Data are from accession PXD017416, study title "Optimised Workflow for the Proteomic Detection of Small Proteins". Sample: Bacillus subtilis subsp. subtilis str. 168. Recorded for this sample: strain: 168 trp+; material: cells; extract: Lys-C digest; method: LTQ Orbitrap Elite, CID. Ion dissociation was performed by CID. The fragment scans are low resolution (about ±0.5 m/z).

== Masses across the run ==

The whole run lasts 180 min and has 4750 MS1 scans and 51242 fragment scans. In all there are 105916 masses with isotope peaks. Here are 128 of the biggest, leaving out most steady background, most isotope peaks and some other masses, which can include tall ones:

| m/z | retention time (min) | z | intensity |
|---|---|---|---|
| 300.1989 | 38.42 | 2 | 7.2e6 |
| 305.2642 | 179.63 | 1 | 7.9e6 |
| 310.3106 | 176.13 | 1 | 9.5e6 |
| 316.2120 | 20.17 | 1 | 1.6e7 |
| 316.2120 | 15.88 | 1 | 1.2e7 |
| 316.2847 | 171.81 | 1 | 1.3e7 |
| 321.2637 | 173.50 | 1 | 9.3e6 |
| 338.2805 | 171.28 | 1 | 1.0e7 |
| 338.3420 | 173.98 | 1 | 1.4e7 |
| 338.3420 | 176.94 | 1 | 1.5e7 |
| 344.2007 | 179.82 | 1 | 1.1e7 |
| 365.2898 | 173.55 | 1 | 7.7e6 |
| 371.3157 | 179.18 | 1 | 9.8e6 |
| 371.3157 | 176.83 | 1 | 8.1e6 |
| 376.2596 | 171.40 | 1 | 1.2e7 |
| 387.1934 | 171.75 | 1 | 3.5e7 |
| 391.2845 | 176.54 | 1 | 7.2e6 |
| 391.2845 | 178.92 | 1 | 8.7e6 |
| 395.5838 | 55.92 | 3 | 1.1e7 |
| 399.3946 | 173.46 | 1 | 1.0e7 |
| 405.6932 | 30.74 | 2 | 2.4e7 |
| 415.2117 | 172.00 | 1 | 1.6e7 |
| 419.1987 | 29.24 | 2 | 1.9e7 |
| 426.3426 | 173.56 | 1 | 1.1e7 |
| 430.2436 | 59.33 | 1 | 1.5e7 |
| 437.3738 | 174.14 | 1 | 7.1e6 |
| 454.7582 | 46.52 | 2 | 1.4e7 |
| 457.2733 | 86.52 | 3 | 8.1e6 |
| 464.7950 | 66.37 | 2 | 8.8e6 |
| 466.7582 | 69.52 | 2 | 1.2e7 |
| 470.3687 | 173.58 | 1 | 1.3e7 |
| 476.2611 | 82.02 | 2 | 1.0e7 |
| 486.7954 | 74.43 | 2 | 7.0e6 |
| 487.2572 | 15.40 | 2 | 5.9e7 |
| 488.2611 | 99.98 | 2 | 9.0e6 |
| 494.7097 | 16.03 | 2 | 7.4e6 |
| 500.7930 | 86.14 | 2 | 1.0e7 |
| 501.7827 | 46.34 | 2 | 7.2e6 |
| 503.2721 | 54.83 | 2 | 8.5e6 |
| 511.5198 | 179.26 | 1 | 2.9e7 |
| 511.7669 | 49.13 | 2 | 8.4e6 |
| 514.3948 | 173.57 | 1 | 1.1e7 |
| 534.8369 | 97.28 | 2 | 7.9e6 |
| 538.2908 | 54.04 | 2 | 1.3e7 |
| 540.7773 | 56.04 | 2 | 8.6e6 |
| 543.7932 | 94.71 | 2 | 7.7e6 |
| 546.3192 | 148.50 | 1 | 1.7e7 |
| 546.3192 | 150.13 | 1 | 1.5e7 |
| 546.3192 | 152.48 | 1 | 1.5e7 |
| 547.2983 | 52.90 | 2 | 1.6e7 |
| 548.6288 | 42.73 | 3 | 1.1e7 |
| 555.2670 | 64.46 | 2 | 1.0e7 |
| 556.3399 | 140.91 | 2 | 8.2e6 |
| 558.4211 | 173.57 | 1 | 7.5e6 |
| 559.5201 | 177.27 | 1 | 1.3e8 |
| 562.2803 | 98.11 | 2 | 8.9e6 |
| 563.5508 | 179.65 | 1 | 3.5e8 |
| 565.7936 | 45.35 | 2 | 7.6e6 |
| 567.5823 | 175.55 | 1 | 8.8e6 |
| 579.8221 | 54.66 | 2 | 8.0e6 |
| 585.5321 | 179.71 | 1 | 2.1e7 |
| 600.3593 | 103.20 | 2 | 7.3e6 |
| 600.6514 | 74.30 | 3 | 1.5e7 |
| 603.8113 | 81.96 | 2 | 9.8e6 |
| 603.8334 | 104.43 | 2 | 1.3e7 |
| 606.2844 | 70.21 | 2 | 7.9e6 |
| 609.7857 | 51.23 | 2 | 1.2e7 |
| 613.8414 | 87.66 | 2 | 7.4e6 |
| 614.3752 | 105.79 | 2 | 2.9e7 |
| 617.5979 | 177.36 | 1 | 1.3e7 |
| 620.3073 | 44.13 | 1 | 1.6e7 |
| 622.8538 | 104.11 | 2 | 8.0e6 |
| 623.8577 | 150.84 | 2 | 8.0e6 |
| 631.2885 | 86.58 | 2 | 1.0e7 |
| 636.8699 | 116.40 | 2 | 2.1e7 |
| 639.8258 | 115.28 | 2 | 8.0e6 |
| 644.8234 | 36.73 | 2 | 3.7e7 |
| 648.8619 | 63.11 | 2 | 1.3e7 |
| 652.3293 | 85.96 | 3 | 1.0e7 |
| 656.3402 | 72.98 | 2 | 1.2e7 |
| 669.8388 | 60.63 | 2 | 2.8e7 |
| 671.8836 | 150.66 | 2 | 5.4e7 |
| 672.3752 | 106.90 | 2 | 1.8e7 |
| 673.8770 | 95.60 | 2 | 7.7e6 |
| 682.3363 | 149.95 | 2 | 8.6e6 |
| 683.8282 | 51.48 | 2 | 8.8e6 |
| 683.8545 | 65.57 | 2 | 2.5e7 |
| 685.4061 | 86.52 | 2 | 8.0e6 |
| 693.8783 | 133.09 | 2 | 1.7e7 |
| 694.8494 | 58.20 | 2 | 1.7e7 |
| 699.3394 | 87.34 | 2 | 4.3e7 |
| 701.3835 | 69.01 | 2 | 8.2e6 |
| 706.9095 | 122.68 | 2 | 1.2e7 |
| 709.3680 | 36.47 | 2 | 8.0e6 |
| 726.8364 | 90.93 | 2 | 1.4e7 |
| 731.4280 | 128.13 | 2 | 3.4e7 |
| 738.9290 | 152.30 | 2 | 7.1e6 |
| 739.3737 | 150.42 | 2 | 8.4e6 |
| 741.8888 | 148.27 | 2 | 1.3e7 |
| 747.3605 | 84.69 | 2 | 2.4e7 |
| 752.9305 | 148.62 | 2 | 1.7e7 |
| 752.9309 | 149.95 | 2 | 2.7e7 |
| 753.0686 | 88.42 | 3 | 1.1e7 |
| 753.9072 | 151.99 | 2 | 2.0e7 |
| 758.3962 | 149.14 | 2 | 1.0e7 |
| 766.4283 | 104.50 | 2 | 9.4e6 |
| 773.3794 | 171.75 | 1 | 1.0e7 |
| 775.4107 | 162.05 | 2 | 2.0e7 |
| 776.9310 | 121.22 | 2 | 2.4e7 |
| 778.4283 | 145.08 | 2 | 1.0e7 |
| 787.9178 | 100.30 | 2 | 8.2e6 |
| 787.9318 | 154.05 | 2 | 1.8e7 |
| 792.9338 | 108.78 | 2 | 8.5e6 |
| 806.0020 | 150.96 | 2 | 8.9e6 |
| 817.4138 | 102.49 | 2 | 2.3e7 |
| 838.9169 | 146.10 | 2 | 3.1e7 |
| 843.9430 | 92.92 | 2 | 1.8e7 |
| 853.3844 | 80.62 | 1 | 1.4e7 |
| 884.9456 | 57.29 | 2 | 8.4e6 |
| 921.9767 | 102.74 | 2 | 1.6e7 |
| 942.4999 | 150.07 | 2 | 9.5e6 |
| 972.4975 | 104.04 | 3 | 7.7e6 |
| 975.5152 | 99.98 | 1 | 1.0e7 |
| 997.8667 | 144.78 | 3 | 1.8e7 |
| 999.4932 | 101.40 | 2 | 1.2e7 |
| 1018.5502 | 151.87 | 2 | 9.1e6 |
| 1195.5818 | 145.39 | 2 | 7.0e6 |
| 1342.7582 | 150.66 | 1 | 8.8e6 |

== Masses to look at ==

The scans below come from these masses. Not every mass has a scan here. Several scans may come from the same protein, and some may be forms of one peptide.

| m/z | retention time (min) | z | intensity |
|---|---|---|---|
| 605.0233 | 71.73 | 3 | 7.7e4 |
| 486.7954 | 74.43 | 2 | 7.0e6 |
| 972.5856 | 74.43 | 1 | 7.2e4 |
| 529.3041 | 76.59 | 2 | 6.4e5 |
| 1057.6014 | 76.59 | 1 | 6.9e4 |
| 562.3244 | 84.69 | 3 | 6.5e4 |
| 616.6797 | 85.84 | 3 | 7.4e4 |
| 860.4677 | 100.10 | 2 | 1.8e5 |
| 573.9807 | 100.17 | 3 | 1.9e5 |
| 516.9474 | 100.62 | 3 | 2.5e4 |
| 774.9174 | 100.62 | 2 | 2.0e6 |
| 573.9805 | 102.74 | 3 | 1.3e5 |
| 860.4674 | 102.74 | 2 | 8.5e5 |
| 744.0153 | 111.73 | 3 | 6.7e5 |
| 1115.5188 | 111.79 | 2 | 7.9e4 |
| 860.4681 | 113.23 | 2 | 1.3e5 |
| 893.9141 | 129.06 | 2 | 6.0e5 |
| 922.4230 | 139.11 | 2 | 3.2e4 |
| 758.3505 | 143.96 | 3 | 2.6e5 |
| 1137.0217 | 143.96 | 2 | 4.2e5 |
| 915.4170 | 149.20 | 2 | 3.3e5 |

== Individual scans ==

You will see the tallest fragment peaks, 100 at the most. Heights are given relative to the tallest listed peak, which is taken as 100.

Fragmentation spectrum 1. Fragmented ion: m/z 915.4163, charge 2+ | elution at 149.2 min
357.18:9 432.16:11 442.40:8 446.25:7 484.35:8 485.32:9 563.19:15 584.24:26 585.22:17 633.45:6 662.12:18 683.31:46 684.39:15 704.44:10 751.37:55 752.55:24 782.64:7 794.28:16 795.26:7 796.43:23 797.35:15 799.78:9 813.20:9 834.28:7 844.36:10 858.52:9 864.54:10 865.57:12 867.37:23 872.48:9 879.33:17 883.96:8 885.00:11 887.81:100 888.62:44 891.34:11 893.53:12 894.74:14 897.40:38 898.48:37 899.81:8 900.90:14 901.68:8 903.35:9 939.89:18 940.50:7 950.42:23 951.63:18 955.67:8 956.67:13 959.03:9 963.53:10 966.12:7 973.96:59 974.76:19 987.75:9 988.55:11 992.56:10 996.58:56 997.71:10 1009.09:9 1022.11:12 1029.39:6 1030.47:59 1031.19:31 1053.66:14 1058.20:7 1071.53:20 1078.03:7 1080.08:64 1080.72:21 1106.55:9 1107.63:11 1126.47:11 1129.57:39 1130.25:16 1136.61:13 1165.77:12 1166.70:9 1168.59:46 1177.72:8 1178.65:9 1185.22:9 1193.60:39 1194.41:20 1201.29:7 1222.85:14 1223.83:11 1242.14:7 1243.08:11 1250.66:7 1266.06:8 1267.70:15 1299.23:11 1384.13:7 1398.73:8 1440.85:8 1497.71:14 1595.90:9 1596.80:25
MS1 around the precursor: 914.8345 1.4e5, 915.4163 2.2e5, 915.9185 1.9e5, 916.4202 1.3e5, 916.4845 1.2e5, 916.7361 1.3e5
Top candidate: (carb)-TSAEMVDWYEELVSK
Confidence: 40%
Runners-up: nothing close
Protein: Enolase (eno, P37869), if the peptide is right
Fragment ions: b4 432.16, y4 446.25, b5 563.19, b6 662.12, y6 704.44, y14-H2O^2 834.28, y7 867.37, b8 963.53, y8 1053.66, b9 1126.47, y9 1168.59, y10-NH3 1250.66, y10 1267.70, y11 1398.73, b12 1497.71, b13 1596.80

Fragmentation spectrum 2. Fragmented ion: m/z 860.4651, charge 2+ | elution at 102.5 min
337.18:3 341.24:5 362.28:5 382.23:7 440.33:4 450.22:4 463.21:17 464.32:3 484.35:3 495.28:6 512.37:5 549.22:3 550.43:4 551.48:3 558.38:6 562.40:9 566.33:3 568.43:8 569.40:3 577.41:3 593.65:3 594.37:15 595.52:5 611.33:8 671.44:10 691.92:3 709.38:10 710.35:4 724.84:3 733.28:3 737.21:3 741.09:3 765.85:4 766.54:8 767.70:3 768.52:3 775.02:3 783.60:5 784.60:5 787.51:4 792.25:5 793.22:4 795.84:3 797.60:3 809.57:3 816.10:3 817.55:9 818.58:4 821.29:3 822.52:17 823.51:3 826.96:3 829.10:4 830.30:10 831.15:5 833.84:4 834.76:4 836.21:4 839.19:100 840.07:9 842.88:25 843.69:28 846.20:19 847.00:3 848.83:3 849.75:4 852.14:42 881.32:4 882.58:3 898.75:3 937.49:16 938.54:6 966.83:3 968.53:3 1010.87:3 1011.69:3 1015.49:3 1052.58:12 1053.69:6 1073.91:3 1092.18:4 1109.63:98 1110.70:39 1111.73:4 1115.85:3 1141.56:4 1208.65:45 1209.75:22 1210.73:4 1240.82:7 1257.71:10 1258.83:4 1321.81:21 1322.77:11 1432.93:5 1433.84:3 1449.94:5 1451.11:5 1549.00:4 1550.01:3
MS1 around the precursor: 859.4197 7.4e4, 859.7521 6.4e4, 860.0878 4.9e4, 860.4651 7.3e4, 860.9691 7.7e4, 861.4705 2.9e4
Top candidate: (carb)-KVQLVGDDLFVTNTK
Confidence: 75%
Runners-up: K(carb)VQLVGDDLFVTNTK (confidence 15%)
Too few site-determining ions to place the modification firmly.
Protein: Enolase (eno, P37869)
Fragment ions, taking the likeliest candidate: y3 362.28, b3-NH3 382.23, y4 463.21, y4+i 464.32, a4 484.35, b4-NH3 495.28, b4 512.37, y5 562.40, b5-NH3 594.37, b5-NH3+i 595.52, b5 611.33, y6 709.38, y6+i 710.35, b7 783.60, y7 822.52, y7+i 823.51, y8 937.49, y8+i 938.54, y9 1052.58, y9+i 1053.69, y10 1109.63, y10+i 1110.70, b10-NH3 1141.56, y11 1208.65, y11+i 1209.75, b11 1257.71, b11+i 1258.83, y12 1321.81, y12+i 1322.77

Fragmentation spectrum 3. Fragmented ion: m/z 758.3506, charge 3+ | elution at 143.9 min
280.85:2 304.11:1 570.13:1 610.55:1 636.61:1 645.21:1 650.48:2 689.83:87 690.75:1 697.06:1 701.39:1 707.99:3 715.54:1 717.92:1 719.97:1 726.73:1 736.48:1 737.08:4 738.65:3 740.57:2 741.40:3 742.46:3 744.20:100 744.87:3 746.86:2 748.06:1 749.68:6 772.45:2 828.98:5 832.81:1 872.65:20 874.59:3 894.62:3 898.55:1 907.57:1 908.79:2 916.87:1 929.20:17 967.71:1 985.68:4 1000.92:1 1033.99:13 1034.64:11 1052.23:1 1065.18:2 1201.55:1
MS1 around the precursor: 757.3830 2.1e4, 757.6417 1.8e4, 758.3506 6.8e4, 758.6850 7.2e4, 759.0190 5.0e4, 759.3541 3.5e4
Top candidate: (carb)-YPIISIEDGLDENDWEGHK
Confidence: 35%
Runners-up: nothing close
Protein: Enolase (eno, P37869), if the peptide is right
Fragment ions: y18^3 689.83, y12^2 707.99, y14^2 828.98, y15^2 872.65, y16^2 929.20, y17^2 985.68, y18^2 1033.99

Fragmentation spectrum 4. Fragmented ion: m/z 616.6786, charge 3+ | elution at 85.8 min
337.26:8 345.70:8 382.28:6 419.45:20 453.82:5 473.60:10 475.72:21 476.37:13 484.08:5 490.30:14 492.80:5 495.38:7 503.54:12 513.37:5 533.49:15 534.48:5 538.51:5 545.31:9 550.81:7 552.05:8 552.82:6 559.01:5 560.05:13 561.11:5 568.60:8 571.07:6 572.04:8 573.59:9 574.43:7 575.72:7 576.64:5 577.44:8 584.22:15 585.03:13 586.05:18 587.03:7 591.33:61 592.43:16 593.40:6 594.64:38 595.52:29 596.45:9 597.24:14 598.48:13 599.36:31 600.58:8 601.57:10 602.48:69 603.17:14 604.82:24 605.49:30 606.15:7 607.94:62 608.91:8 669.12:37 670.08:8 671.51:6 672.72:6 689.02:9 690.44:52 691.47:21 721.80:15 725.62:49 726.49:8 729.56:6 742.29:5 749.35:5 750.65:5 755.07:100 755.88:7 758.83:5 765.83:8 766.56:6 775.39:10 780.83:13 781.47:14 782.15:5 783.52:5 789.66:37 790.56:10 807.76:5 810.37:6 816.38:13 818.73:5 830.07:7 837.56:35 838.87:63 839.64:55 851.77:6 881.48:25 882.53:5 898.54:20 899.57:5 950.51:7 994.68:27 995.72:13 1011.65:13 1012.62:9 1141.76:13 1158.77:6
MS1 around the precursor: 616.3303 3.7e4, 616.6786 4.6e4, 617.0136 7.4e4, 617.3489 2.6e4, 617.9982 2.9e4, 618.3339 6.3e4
Top candidate: (carb)-KVQLVGDDLFVTNTKK
Confidence: 65%
Runners-up: K(carb)VQLVGDDLFVTNTKK (confidence 20%)
Too few site-determining ions to place the modification firmly.
Protein: Enolase (eno, P37869)
Fragment ions, taking the likeliest candidate: b3-NH3 382.28, y7^2 419.45, y8^2 475.72, y4 490.30, b4-NH3 495.38, y9^2 533.49, y5 591.33, y5+i 592.43, y12^2 669.12, y6 690.44, y6+i 691.47, y13^2 725.62, b7 783.52, y14^2 789.66, y7 837.56, y15^2 838.87, b8 898.54, b8+i 899.57, y8 950.51, b9 1011.65, b9+i 1012.62, b10 1158.77

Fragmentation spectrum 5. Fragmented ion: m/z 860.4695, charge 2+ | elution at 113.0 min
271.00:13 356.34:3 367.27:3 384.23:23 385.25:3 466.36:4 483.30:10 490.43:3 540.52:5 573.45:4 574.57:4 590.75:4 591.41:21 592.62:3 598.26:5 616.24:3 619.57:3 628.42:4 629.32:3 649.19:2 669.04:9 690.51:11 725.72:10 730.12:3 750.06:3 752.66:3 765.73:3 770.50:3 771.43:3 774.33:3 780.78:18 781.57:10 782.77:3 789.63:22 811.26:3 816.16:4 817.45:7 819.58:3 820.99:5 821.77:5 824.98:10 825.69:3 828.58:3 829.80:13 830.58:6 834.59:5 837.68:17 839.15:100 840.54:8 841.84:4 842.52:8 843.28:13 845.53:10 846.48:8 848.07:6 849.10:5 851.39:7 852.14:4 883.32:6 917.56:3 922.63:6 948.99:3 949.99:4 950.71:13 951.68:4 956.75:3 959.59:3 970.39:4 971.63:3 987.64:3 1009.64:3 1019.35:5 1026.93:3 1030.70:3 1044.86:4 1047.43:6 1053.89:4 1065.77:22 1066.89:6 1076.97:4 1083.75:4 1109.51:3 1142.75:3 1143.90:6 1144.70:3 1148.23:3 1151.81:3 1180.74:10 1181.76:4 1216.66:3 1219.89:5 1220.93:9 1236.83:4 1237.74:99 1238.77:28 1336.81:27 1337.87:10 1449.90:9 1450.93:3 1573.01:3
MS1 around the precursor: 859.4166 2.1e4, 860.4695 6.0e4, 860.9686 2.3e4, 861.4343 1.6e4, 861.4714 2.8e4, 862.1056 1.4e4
Top candidate: (carb)-VQLVGDDLFVTNTKK
Confidence: 85%
Runners-up: nothing close
Protein: Enolase (eno, P37869)
Fragment ions: a3 356.34, b3-NH3 367.27, b3 384.23, b3+i 385.25, b4-NH3 466.36, b4 483.30, y4 490.43, b5 540.52, y5-H2O 573.45, y5 591.41, y12^2 669.04, y6 690.51, y13^2 725.72, b7 770.50, y14^2 789.63, y7-H2O 819.58, y7 837.68, y8 950.71, y8+i 951.68, b9 1030.70, y9 1065.77, y9+i 1066.89, y10 1180.74, y10+i 1181.76, y11 1237.74, y11+i 1238.77, y12 1336.81, y12+i 1337.87, y13 1449.90, y13+i 1450.93

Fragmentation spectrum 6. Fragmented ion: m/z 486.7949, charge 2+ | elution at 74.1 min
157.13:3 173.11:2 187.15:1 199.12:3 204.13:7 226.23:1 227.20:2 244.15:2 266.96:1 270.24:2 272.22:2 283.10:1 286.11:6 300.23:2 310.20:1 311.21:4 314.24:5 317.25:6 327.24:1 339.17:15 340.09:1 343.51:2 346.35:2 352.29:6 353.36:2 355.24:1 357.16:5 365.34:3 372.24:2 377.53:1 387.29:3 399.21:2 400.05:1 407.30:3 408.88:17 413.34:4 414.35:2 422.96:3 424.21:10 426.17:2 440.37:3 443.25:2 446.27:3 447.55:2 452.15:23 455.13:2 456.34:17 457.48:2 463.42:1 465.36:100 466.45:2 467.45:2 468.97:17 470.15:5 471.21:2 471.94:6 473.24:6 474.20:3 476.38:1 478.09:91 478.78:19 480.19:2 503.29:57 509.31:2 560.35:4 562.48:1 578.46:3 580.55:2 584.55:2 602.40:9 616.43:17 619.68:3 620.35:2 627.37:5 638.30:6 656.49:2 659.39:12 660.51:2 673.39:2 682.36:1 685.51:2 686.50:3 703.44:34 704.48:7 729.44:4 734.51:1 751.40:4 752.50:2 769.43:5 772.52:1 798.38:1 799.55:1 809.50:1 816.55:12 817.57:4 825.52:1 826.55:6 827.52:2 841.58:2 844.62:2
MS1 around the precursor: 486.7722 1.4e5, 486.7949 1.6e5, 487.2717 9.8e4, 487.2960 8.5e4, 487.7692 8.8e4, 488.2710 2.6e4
Top candidate: (carb)-LLTERLGK
Confidence: 90%
Runners-up: nothing close
Protein: Enolase (eno, P37869)
Fragment ions: b1 157.13, y2 204.13, b2 270.24, y3 317.25, y7^2 408.88, y4-NH3 456.34, y4-NH3+i 457.48, parent-H2O^2 478.09, y5 602.40, b5-H2O 638.30, b5 656.49, y6-H2O 685.51, y6-NH3 686.50, y6 703.44, y6+i 704.48, b6-H2O 751.40, b6 769.43, y7 816.55, y7+i 817.57, b7 826.55, b7+i 827.52

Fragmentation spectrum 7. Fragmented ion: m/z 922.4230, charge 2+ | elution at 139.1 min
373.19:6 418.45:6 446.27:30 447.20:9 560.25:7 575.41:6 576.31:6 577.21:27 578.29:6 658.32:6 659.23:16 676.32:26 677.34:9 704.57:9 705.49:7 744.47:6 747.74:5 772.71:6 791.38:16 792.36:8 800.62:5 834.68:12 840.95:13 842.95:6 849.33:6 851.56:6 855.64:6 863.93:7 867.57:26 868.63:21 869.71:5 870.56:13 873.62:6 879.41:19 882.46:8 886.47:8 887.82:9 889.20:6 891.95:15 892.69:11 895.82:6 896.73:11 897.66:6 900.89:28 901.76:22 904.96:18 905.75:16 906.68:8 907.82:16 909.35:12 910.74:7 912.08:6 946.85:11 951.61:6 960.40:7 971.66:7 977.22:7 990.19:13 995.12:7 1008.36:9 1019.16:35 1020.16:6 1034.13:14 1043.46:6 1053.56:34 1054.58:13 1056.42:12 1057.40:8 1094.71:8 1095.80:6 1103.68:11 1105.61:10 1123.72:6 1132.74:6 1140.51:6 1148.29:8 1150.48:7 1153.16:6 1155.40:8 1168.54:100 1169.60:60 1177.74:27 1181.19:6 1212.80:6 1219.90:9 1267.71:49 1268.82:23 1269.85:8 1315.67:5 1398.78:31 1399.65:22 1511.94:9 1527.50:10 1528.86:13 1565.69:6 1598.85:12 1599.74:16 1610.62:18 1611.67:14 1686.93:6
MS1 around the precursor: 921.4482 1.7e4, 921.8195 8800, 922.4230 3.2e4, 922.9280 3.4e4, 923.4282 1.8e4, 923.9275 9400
Top candidate: (cam)-TSAEMVDWYEELVSK
Confidence: 75%
Runners-up: nothing close
Protein: Enolase (eno, P37869), if the peptide is right
Fragment ions: b4 or y4 446.27, y5 575.41, b5 577.21, b5+i 578.29, b6-H2O 658.32, b6 676.32, b6+i 677.34, y6 704.57, b7 791.38, b7+i 792.36, y7 867.57, y8 1053.56, y8+i 1054.58, b9 1140.51, y9-H2O 1150.48, y9 1168.54, y9+i 1169.60, y10 1267.71, y10+i 1268.82, y11 1398.78, y11+i 1399.65, y12 1527.50, y13 1598.85, b13 1610.62, b13+i 1611.67

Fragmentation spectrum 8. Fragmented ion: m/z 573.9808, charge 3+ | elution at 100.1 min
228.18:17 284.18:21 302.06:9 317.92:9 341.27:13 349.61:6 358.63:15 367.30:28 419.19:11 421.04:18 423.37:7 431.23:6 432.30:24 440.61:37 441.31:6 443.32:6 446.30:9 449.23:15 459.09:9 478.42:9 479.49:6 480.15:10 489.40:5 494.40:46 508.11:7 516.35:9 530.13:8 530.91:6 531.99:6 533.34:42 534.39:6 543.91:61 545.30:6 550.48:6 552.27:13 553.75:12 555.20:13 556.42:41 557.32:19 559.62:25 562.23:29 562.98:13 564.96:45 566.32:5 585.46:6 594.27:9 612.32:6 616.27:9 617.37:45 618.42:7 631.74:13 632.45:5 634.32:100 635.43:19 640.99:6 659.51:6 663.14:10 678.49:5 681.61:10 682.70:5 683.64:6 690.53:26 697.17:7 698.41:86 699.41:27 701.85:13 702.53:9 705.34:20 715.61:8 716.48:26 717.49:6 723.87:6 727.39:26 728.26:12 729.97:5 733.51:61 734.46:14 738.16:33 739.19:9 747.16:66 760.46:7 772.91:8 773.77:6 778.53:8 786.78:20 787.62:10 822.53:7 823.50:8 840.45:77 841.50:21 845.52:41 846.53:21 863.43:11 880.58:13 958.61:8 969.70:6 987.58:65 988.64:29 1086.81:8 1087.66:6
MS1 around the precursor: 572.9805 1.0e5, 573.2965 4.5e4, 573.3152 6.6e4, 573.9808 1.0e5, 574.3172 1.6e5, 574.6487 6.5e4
Top candidate: VQLVGDDLFVTNTK(carb)K
Confidence: 90%
Runners-up: nothing close
Protein: Enolase (eno, P37869)
Fragment ions: b2 228.18, y5^2 317.92, b3 341.27, y6^2 367.30, y3 419.19, b8^2 421.04, b4-NH3 423.37, y7^2 440.61, b9^2 494.40, y4-NH3 516.35, y4 533.34, y4+i 534.39, b10^2 543.91, b11^2 or b6-H2O 594.27, y5-NH3 617.37, y5-NH3+i 618.42, y5 634.32, y5+i 635.43, y11^2 640.99, y12^2 690.53, b13^2 701.85, b7 727.39, b7+i 728.26, y6 733.51, y6+i 734.46, y13^2 747.16, b14-H2O^2 778.53, b8-NH3 823.50, b8 840.45, b8+i 841.50, y7 880.58, b9 987.58, b9+i 988.64

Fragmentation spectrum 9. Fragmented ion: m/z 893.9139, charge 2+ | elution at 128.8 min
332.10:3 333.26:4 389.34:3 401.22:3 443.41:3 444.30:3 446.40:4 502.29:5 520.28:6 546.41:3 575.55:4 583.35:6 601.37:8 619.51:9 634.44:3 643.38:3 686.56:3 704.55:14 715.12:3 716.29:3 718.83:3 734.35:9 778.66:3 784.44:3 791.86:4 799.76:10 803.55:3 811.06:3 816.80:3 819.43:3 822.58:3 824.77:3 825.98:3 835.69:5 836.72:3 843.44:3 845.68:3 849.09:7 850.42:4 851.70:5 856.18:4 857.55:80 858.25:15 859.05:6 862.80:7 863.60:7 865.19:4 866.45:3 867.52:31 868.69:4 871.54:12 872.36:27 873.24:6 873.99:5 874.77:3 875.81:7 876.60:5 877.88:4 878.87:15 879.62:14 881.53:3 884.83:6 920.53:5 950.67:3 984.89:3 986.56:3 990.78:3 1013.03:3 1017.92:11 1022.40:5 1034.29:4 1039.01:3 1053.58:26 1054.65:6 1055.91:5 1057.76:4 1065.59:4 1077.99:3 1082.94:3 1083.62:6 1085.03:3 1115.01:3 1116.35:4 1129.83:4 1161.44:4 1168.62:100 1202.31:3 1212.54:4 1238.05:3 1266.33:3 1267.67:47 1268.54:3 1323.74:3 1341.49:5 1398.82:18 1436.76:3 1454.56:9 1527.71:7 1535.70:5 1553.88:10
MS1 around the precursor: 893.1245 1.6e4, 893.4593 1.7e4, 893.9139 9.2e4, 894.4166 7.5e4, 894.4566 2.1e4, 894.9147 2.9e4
Top candidate: TSAEMVDWYEELVSK
Confidence: 99%
Runners-up: nothing close
Protein: Enolase (eno, P37869)
Fragment ions: y3 333.26, b4 389.34, y4 446.40, b5-H2O 502.29, b5 520.28, b6-H2O 601.37, b6 619.51, y6 704.55, b7 734.35, y13^2 799.76, y7 867.52, y7+i 868.69, b8 920.53, y8 1053.58, y8+i 1054.65, b9-H2O 1065.59, b9 1083.62, y9 1168.62, b10 1212.54, y10 1267.67, y10+i 1268.54, b11 1341.49, y11 1398.82, b12-H2O 1436.76, b12 1454.56, y12 1527.71, b13-H2O 1535.70, b13 1553.88

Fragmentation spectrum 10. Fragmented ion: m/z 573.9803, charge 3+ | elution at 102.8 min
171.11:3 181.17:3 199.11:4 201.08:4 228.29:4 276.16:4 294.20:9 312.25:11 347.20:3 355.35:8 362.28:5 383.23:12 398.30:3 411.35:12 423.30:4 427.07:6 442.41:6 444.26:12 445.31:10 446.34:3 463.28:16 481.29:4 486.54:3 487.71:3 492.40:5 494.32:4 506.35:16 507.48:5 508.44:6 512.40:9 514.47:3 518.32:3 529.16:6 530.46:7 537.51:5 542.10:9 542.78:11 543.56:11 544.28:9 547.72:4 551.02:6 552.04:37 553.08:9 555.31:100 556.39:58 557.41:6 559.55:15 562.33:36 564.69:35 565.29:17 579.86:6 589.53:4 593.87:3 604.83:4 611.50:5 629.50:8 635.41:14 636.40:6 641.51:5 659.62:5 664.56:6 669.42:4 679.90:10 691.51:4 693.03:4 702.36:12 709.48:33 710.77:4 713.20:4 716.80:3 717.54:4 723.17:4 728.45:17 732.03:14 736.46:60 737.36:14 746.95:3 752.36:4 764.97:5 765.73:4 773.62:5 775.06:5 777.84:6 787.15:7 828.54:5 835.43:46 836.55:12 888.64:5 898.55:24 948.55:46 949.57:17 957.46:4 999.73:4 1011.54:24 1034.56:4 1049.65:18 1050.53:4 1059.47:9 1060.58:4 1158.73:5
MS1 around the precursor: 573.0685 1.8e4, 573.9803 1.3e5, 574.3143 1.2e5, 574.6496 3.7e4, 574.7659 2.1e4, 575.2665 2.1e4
Top candidate: (carb)-KVQLVGDDLFVTNTK
Confidence: 55%
Runners-up: K(carb)VQLVGDDLFVTNTK (confidence 20%)
Too few site-determining ions to place the modification firmly.
Protein: Enolase (eno, P37869), if the peptide is right
Fragment ions, taking the likeliest candidate: y6^2 355.35, y3 362.28, b7-H2O^2 383.23, y4 463.28, b4-H2O 494.32, b9^2 506.35, b4 512.40, y5-H2O 544.28, y10^2 555.31, y5 562.33, b10^2 579.86, y11^2 604.83, b5 611.50, b11^2 629.50, b12^2 679.90, y6 709.48, y14^2 775.06, b8 898.55, b9 1011.54, b10 1158.73

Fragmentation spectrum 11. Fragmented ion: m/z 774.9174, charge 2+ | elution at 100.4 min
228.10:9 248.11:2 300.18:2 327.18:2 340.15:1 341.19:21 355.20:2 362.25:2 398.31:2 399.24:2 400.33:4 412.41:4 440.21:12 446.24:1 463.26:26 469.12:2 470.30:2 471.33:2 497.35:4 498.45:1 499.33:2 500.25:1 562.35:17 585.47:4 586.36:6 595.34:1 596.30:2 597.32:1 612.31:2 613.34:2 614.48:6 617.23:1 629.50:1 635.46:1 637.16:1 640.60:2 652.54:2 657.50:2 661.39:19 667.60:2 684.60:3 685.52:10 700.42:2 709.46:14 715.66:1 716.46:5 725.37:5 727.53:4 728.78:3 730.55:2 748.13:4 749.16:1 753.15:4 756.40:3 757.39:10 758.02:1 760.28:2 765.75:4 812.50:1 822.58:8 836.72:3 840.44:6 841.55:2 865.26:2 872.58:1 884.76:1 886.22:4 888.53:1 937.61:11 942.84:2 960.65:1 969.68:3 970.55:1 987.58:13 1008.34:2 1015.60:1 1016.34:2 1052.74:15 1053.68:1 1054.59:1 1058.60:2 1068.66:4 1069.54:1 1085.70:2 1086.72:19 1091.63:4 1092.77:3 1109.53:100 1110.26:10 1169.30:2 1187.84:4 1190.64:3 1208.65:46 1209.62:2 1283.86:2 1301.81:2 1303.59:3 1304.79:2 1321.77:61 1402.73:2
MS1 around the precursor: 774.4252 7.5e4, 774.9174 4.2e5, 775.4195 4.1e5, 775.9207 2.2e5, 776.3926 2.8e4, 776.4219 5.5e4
Against scan 8, the neutral mass is about 171.10 Da lighter. Shared peaks include that scan's b2, b3, b7, b8 and b9. Shifted by that mass, divided by the ion's charge: that scan's y4 to 362.25 (y3 here), y5 to 463.26 (y4 here), y6 to 562.35 (y5 here), y7 to 709.46 (y6 here), y13^2 to 661.39 (y12^2 here).
Top candidate: VQLVGDDLFVTNTK
Confidence: 99%
Runners-up: nothing close
Protein: Enolase (eno, P37869)
Fragment ions: b2 228.10, b3 341.19, y3 362.25, a4 412.41, b4 440.21, y4 463.26, b5 497.35, b5+i 498.45, y5 562.35, b6 612.31, y12^2 661.39, y6 709.46, y13^2 725.37, b7 727.53, y7 822.58, b8 840.44, b8+i 841.55, y8 937.61, b9-H2O 969.68, b9 987.58, y9 1052.74, y9+i 1053.68, a10 1058.60, b10-H2O 1068.66, b10 1086.72, y10-H2O 1091.63, y10-H2O+i 1092.77, y10 1109.53, b11 1187.84, y11-H2O 1190.64, y11 1208.65, y11+i 1209.62, y12-H2O 1303.59, y12 1321.77

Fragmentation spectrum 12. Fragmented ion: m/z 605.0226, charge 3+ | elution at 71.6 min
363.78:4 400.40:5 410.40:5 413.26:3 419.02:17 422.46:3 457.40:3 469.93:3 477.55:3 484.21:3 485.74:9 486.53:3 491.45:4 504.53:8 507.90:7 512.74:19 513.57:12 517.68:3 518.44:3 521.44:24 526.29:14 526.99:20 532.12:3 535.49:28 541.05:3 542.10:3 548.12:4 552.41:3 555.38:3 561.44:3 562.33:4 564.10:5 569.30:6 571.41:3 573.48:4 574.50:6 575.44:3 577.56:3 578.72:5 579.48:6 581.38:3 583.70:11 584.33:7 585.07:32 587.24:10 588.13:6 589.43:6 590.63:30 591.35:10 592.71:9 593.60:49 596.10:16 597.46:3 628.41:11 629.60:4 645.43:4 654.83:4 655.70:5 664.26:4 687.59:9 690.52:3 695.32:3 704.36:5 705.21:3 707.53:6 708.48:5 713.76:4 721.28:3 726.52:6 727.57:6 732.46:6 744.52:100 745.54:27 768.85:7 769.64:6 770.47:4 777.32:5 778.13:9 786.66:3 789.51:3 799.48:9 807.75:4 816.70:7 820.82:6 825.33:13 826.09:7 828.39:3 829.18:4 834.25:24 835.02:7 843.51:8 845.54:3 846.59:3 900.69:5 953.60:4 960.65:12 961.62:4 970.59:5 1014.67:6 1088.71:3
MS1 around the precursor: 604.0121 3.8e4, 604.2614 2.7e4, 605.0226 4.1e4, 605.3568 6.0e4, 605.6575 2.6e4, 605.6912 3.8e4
Top candidate: KLSEGIK(carb)NGVGNSILIK
Confidence: 60%
Runners-up: (carb)-KLSEGIKNGVGNSILIK (confidence 20%); K(carb)LSEGIKNGVGNSILIK (confidence 5%)
Too few site-determining ions to place the modification firmly.
Protein: Enolase (eno, P37869)
Fragment ions, taking the likeliest candidate: b9^2 485.74, b10-H2O^2 526.29, b10^2 535.49, y5 573.48, y11^2 593.60, b6 628.41, b6+i 629.60, y6 687.59, y7 744.52, y7+i 745.54, b7 799.48, b16^2 or y16-H2O^2 834.25, y9 900.69, b9 970.59, y10 1014.67

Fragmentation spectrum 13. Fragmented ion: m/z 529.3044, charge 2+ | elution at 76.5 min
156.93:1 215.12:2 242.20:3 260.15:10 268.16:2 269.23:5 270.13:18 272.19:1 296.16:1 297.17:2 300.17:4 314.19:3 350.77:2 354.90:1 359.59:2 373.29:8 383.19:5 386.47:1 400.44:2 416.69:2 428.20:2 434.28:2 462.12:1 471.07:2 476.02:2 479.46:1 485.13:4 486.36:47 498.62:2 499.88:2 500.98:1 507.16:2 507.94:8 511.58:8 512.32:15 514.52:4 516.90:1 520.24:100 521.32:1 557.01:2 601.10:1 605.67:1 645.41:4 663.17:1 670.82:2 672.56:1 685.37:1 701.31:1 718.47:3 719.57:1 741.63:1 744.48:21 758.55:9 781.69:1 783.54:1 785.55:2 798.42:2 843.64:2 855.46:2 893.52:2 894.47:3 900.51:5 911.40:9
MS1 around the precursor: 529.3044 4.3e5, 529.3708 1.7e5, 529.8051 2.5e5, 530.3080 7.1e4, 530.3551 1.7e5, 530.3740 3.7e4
Top candidate: (carb)-NGVGNSILIK
Confidence: 85%
Runners-up: nothing close
Protein: Enolase (eno, P37869)
Fragment ions: y2-H2O 242.20, y2 260.15, b3 314.19, y3 373.29, b5 485.13, y4 486.36, parent-H2O^2 520.24, y7 744.48, b9-NH3 894.47, y9 900.51, b9 911.40

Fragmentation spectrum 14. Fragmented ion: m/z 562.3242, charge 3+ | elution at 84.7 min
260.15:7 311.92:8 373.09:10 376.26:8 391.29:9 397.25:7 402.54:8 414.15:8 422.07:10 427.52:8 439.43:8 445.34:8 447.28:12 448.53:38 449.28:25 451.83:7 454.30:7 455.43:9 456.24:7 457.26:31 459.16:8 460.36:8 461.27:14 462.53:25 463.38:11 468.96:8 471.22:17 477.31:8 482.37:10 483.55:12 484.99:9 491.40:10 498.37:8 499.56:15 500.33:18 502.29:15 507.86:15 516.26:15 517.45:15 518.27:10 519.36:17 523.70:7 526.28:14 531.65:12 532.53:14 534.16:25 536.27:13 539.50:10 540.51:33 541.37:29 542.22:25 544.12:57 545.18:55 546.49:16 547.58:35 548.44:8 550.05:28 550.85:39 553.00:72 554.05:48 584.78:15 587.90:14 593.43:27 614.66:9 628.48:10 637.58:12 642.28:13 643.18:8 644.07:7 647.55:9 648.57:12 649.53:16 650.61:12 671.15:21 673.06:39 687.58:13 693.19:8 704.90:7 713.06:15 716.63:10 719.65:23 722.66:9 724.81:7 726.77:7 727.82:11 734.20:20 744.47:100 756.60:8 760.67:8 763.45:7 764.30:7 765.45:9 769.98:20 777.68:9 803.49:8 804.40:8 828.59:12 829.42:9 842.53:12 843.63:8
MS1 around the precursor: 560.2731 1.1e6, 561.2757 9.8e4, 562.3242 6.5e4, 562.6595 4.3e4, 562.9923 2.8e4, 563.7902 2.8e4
Top candidate: unassigned

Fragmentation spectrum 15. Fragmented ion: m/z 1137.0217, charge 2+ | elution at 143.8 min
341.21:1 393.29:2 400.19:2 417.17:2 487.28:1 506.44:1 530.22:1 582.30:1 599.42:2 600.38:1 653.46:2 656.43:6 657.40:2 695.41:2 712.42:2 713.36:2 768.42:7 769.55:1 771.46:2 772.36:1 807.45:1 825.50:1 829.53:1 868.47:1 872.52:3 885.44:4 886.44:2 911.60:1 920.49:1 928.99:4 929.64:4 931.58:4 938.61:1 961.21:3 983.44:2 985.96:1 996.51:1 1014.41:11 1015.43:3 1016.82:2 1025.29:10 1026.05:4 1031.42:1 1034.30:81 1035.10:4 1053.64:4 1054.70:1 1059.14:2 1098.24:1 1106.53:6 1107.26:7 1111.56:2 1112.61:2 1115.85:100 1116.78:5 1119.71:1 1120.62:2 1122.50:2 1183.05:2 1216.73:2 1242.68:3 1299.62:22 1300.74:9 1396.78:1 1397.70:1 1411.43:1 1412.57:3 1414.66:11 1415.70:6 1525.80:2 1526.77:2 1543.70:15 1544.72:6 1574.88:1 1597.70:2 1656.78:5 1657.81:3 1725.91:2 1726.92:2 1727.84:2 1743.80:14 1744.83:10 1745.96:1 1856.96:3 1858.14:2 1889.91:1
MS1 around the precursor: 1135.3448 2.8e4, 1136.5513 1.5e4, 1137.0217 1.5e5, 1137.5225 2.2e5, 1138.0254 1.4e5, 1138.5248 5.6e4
Top candidate: (carb)-YPIISIEDGLDENDWEGHK
Confidence: 85%
Runners-up: nothing close
Protein: Enolase (eno, P37869)
Fragment ions: y3 341.21, b5-H2O 599.42, b5-H2O+i 600.38, y5 656.43, y5+i 657.40, y15^2 872.52, y7 885.44, y7+i 886.44, y16^2 928.99, y8 1014.41, y8+i 1015.43, y18-H2O^2 1025.29, y18^2 1034.30, y9-H2O 1111.56, y11 1299.62, y11+i 1300.74, y12 1414.66, y12+i 1415.70, y13-H2O 1525.80, y13-H2O+i 1526.77, y13 1543.70, y13+i 1544.72, y14 1656.78, y14+i 1657.81, y15 1743.80, y15+i 1744.83, y16 1856.96, y16+i 1858.14

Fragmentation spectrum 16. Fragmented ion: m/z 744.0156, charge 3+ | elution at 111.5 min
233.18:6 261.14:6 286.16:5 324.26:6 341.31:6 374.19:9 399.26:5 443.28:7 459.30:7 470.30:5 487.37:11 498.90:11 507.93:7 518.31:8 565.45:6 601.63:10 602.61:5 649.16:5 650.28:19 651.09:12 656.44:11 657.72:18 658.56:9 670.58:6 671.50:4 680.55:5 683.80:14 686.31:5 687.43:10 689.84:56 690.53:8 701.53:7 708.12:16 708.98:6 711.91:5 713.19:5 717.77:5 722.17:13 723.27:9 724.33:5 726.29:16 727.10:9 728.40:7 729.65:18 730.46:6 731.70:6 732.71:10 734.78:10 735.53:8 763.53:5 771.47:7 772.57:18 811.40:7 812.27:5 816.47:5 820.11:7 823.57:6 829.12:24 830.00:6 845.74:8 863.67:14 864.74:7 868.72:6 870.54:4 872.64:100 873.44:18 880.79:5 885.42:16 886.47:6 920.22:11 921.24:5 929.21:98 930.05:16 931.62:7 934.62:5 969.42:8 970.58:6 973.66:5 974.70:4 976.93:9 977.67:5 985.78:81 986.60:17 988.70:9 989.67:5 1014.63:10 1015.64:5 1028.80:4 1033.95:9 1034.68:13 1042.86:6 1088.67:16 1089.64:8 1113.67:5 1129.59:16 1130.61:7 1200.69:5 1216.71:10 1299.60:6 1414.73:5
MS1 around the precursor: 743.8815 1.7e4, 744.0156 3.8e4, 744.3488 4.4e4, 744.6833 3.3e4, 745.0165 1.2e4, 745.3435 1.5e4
Compared with scan 15, the neutral mass is about 43.00 Da lighter. The peaks in common include scan 15's y3, y5, y7, y8, y11, y12, y15^2 and y16^2.
Top candidate: YPIISIEDGLDENDWEGHK
Confidence: 99%
Runners-up: nothing close
Protein: Enolase (eno, P37869)
Fragment ions: a2 233.18, b2 261.14, y3-NH3 324.26, y3 341.31, b3 374.19, y4 470.30, b4 487.37, y9^2 565.45, y11^2 650.28, y5 656.44, y17^3 657.72, b6 687.43, y18^3 689.84, y12^2 708.12, y6 771.47, y13^2 772.57, b7 816.47, y14^2 829.12, y15-H2O^2 863.67, y15^2 872.64, y7 885.42, y7+i 886.47, y16-H2O^2 920.22, y16^2 929.21, b8 931.62, y17^2 985.78, b9 988.70, b9+i 989.67, y8 1014.63, y8+i 1015.64, y9 1129.59, y9+i 1130.61, b11 1216.71, y11 1299.60, y12 1414.73

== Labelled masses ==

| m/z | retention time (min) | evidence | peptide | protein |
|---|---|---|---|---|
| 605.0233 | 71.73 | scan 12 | KLSEGIK(carb)NGVGNSILIK (site uncertain) | eno |
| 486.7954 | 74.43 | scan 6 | (carb)-LLTERLGK | eno |
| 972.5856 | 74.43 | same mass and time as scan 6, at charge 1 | (carb)-LLTERLGK | eno |
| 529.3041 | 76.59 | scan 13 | (carb)-NGVGNSILIK | eno |
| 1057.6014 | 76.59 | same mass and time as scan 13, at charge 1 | (carb)-NGVGNSILIK | eno |
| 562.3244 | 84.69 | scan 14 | unknown | - |
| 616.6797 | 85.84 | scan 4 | (carb)-KVQLVGDDLFVTNTKK (site uncertain) | eno |
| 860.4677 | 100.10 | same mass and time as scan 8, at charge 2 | VQLVGDDLFVTNTK(carb)K | eno |
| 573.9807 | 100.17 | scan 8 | VQLVGDDLFVTNTK(carb)K | eno |
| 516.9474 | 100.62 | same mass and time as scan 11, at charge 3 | VQLVGDDLFVTNTK | eno |
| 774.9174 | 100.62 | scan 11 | VQLVGDDLFVTNTK | eno |
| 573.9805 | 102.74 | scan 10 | (carb)-KVQLVGDDLFVTNTK (uncertain) | eno, if the peptide is right |
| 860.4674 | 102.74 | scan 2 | (carb)-KVQLVGDDLFVTNTK (site uncertain) | eno |
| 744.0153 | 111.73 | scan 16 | YPIISIEDGLDENDWEGHK | eno |
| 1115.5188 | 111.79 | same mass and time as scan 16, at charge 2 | YPIISIEDGLDENDWEGHK | eno |
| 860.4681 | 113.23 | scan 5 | (carb)-VQLVGDDLFVTNTKK | eno |
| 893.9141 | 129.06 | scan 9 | TSAEMVDWYEELVSK | eno |
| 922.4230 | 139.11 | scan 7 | (cam)-TSAEMVDWYEELVSK (uncertain) | eno, if the peptide is right |
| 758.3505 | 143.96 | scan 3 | (carb)-YPIISIEDGLDENDWEGHK (only a guess) | eno, if the peptide is right |
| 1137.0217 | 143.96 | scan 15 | (carb)-YPIISIEDGLDENDWEGHK | eno |
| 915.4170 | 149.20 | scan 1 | (carb)-TSAEMVDWYEELVSK (only a guess) | eno, if the peptide is right |

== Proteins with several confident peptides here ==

- Scans 2, 4, 5, 6, 8, 9, 11, 12, 13, 15 and 16: 9 peptides of Enolase (eno, P37869). These scans cover residues 266-339 of its 430 residues. Scans 1, 3, 7 and 10 may belong here too.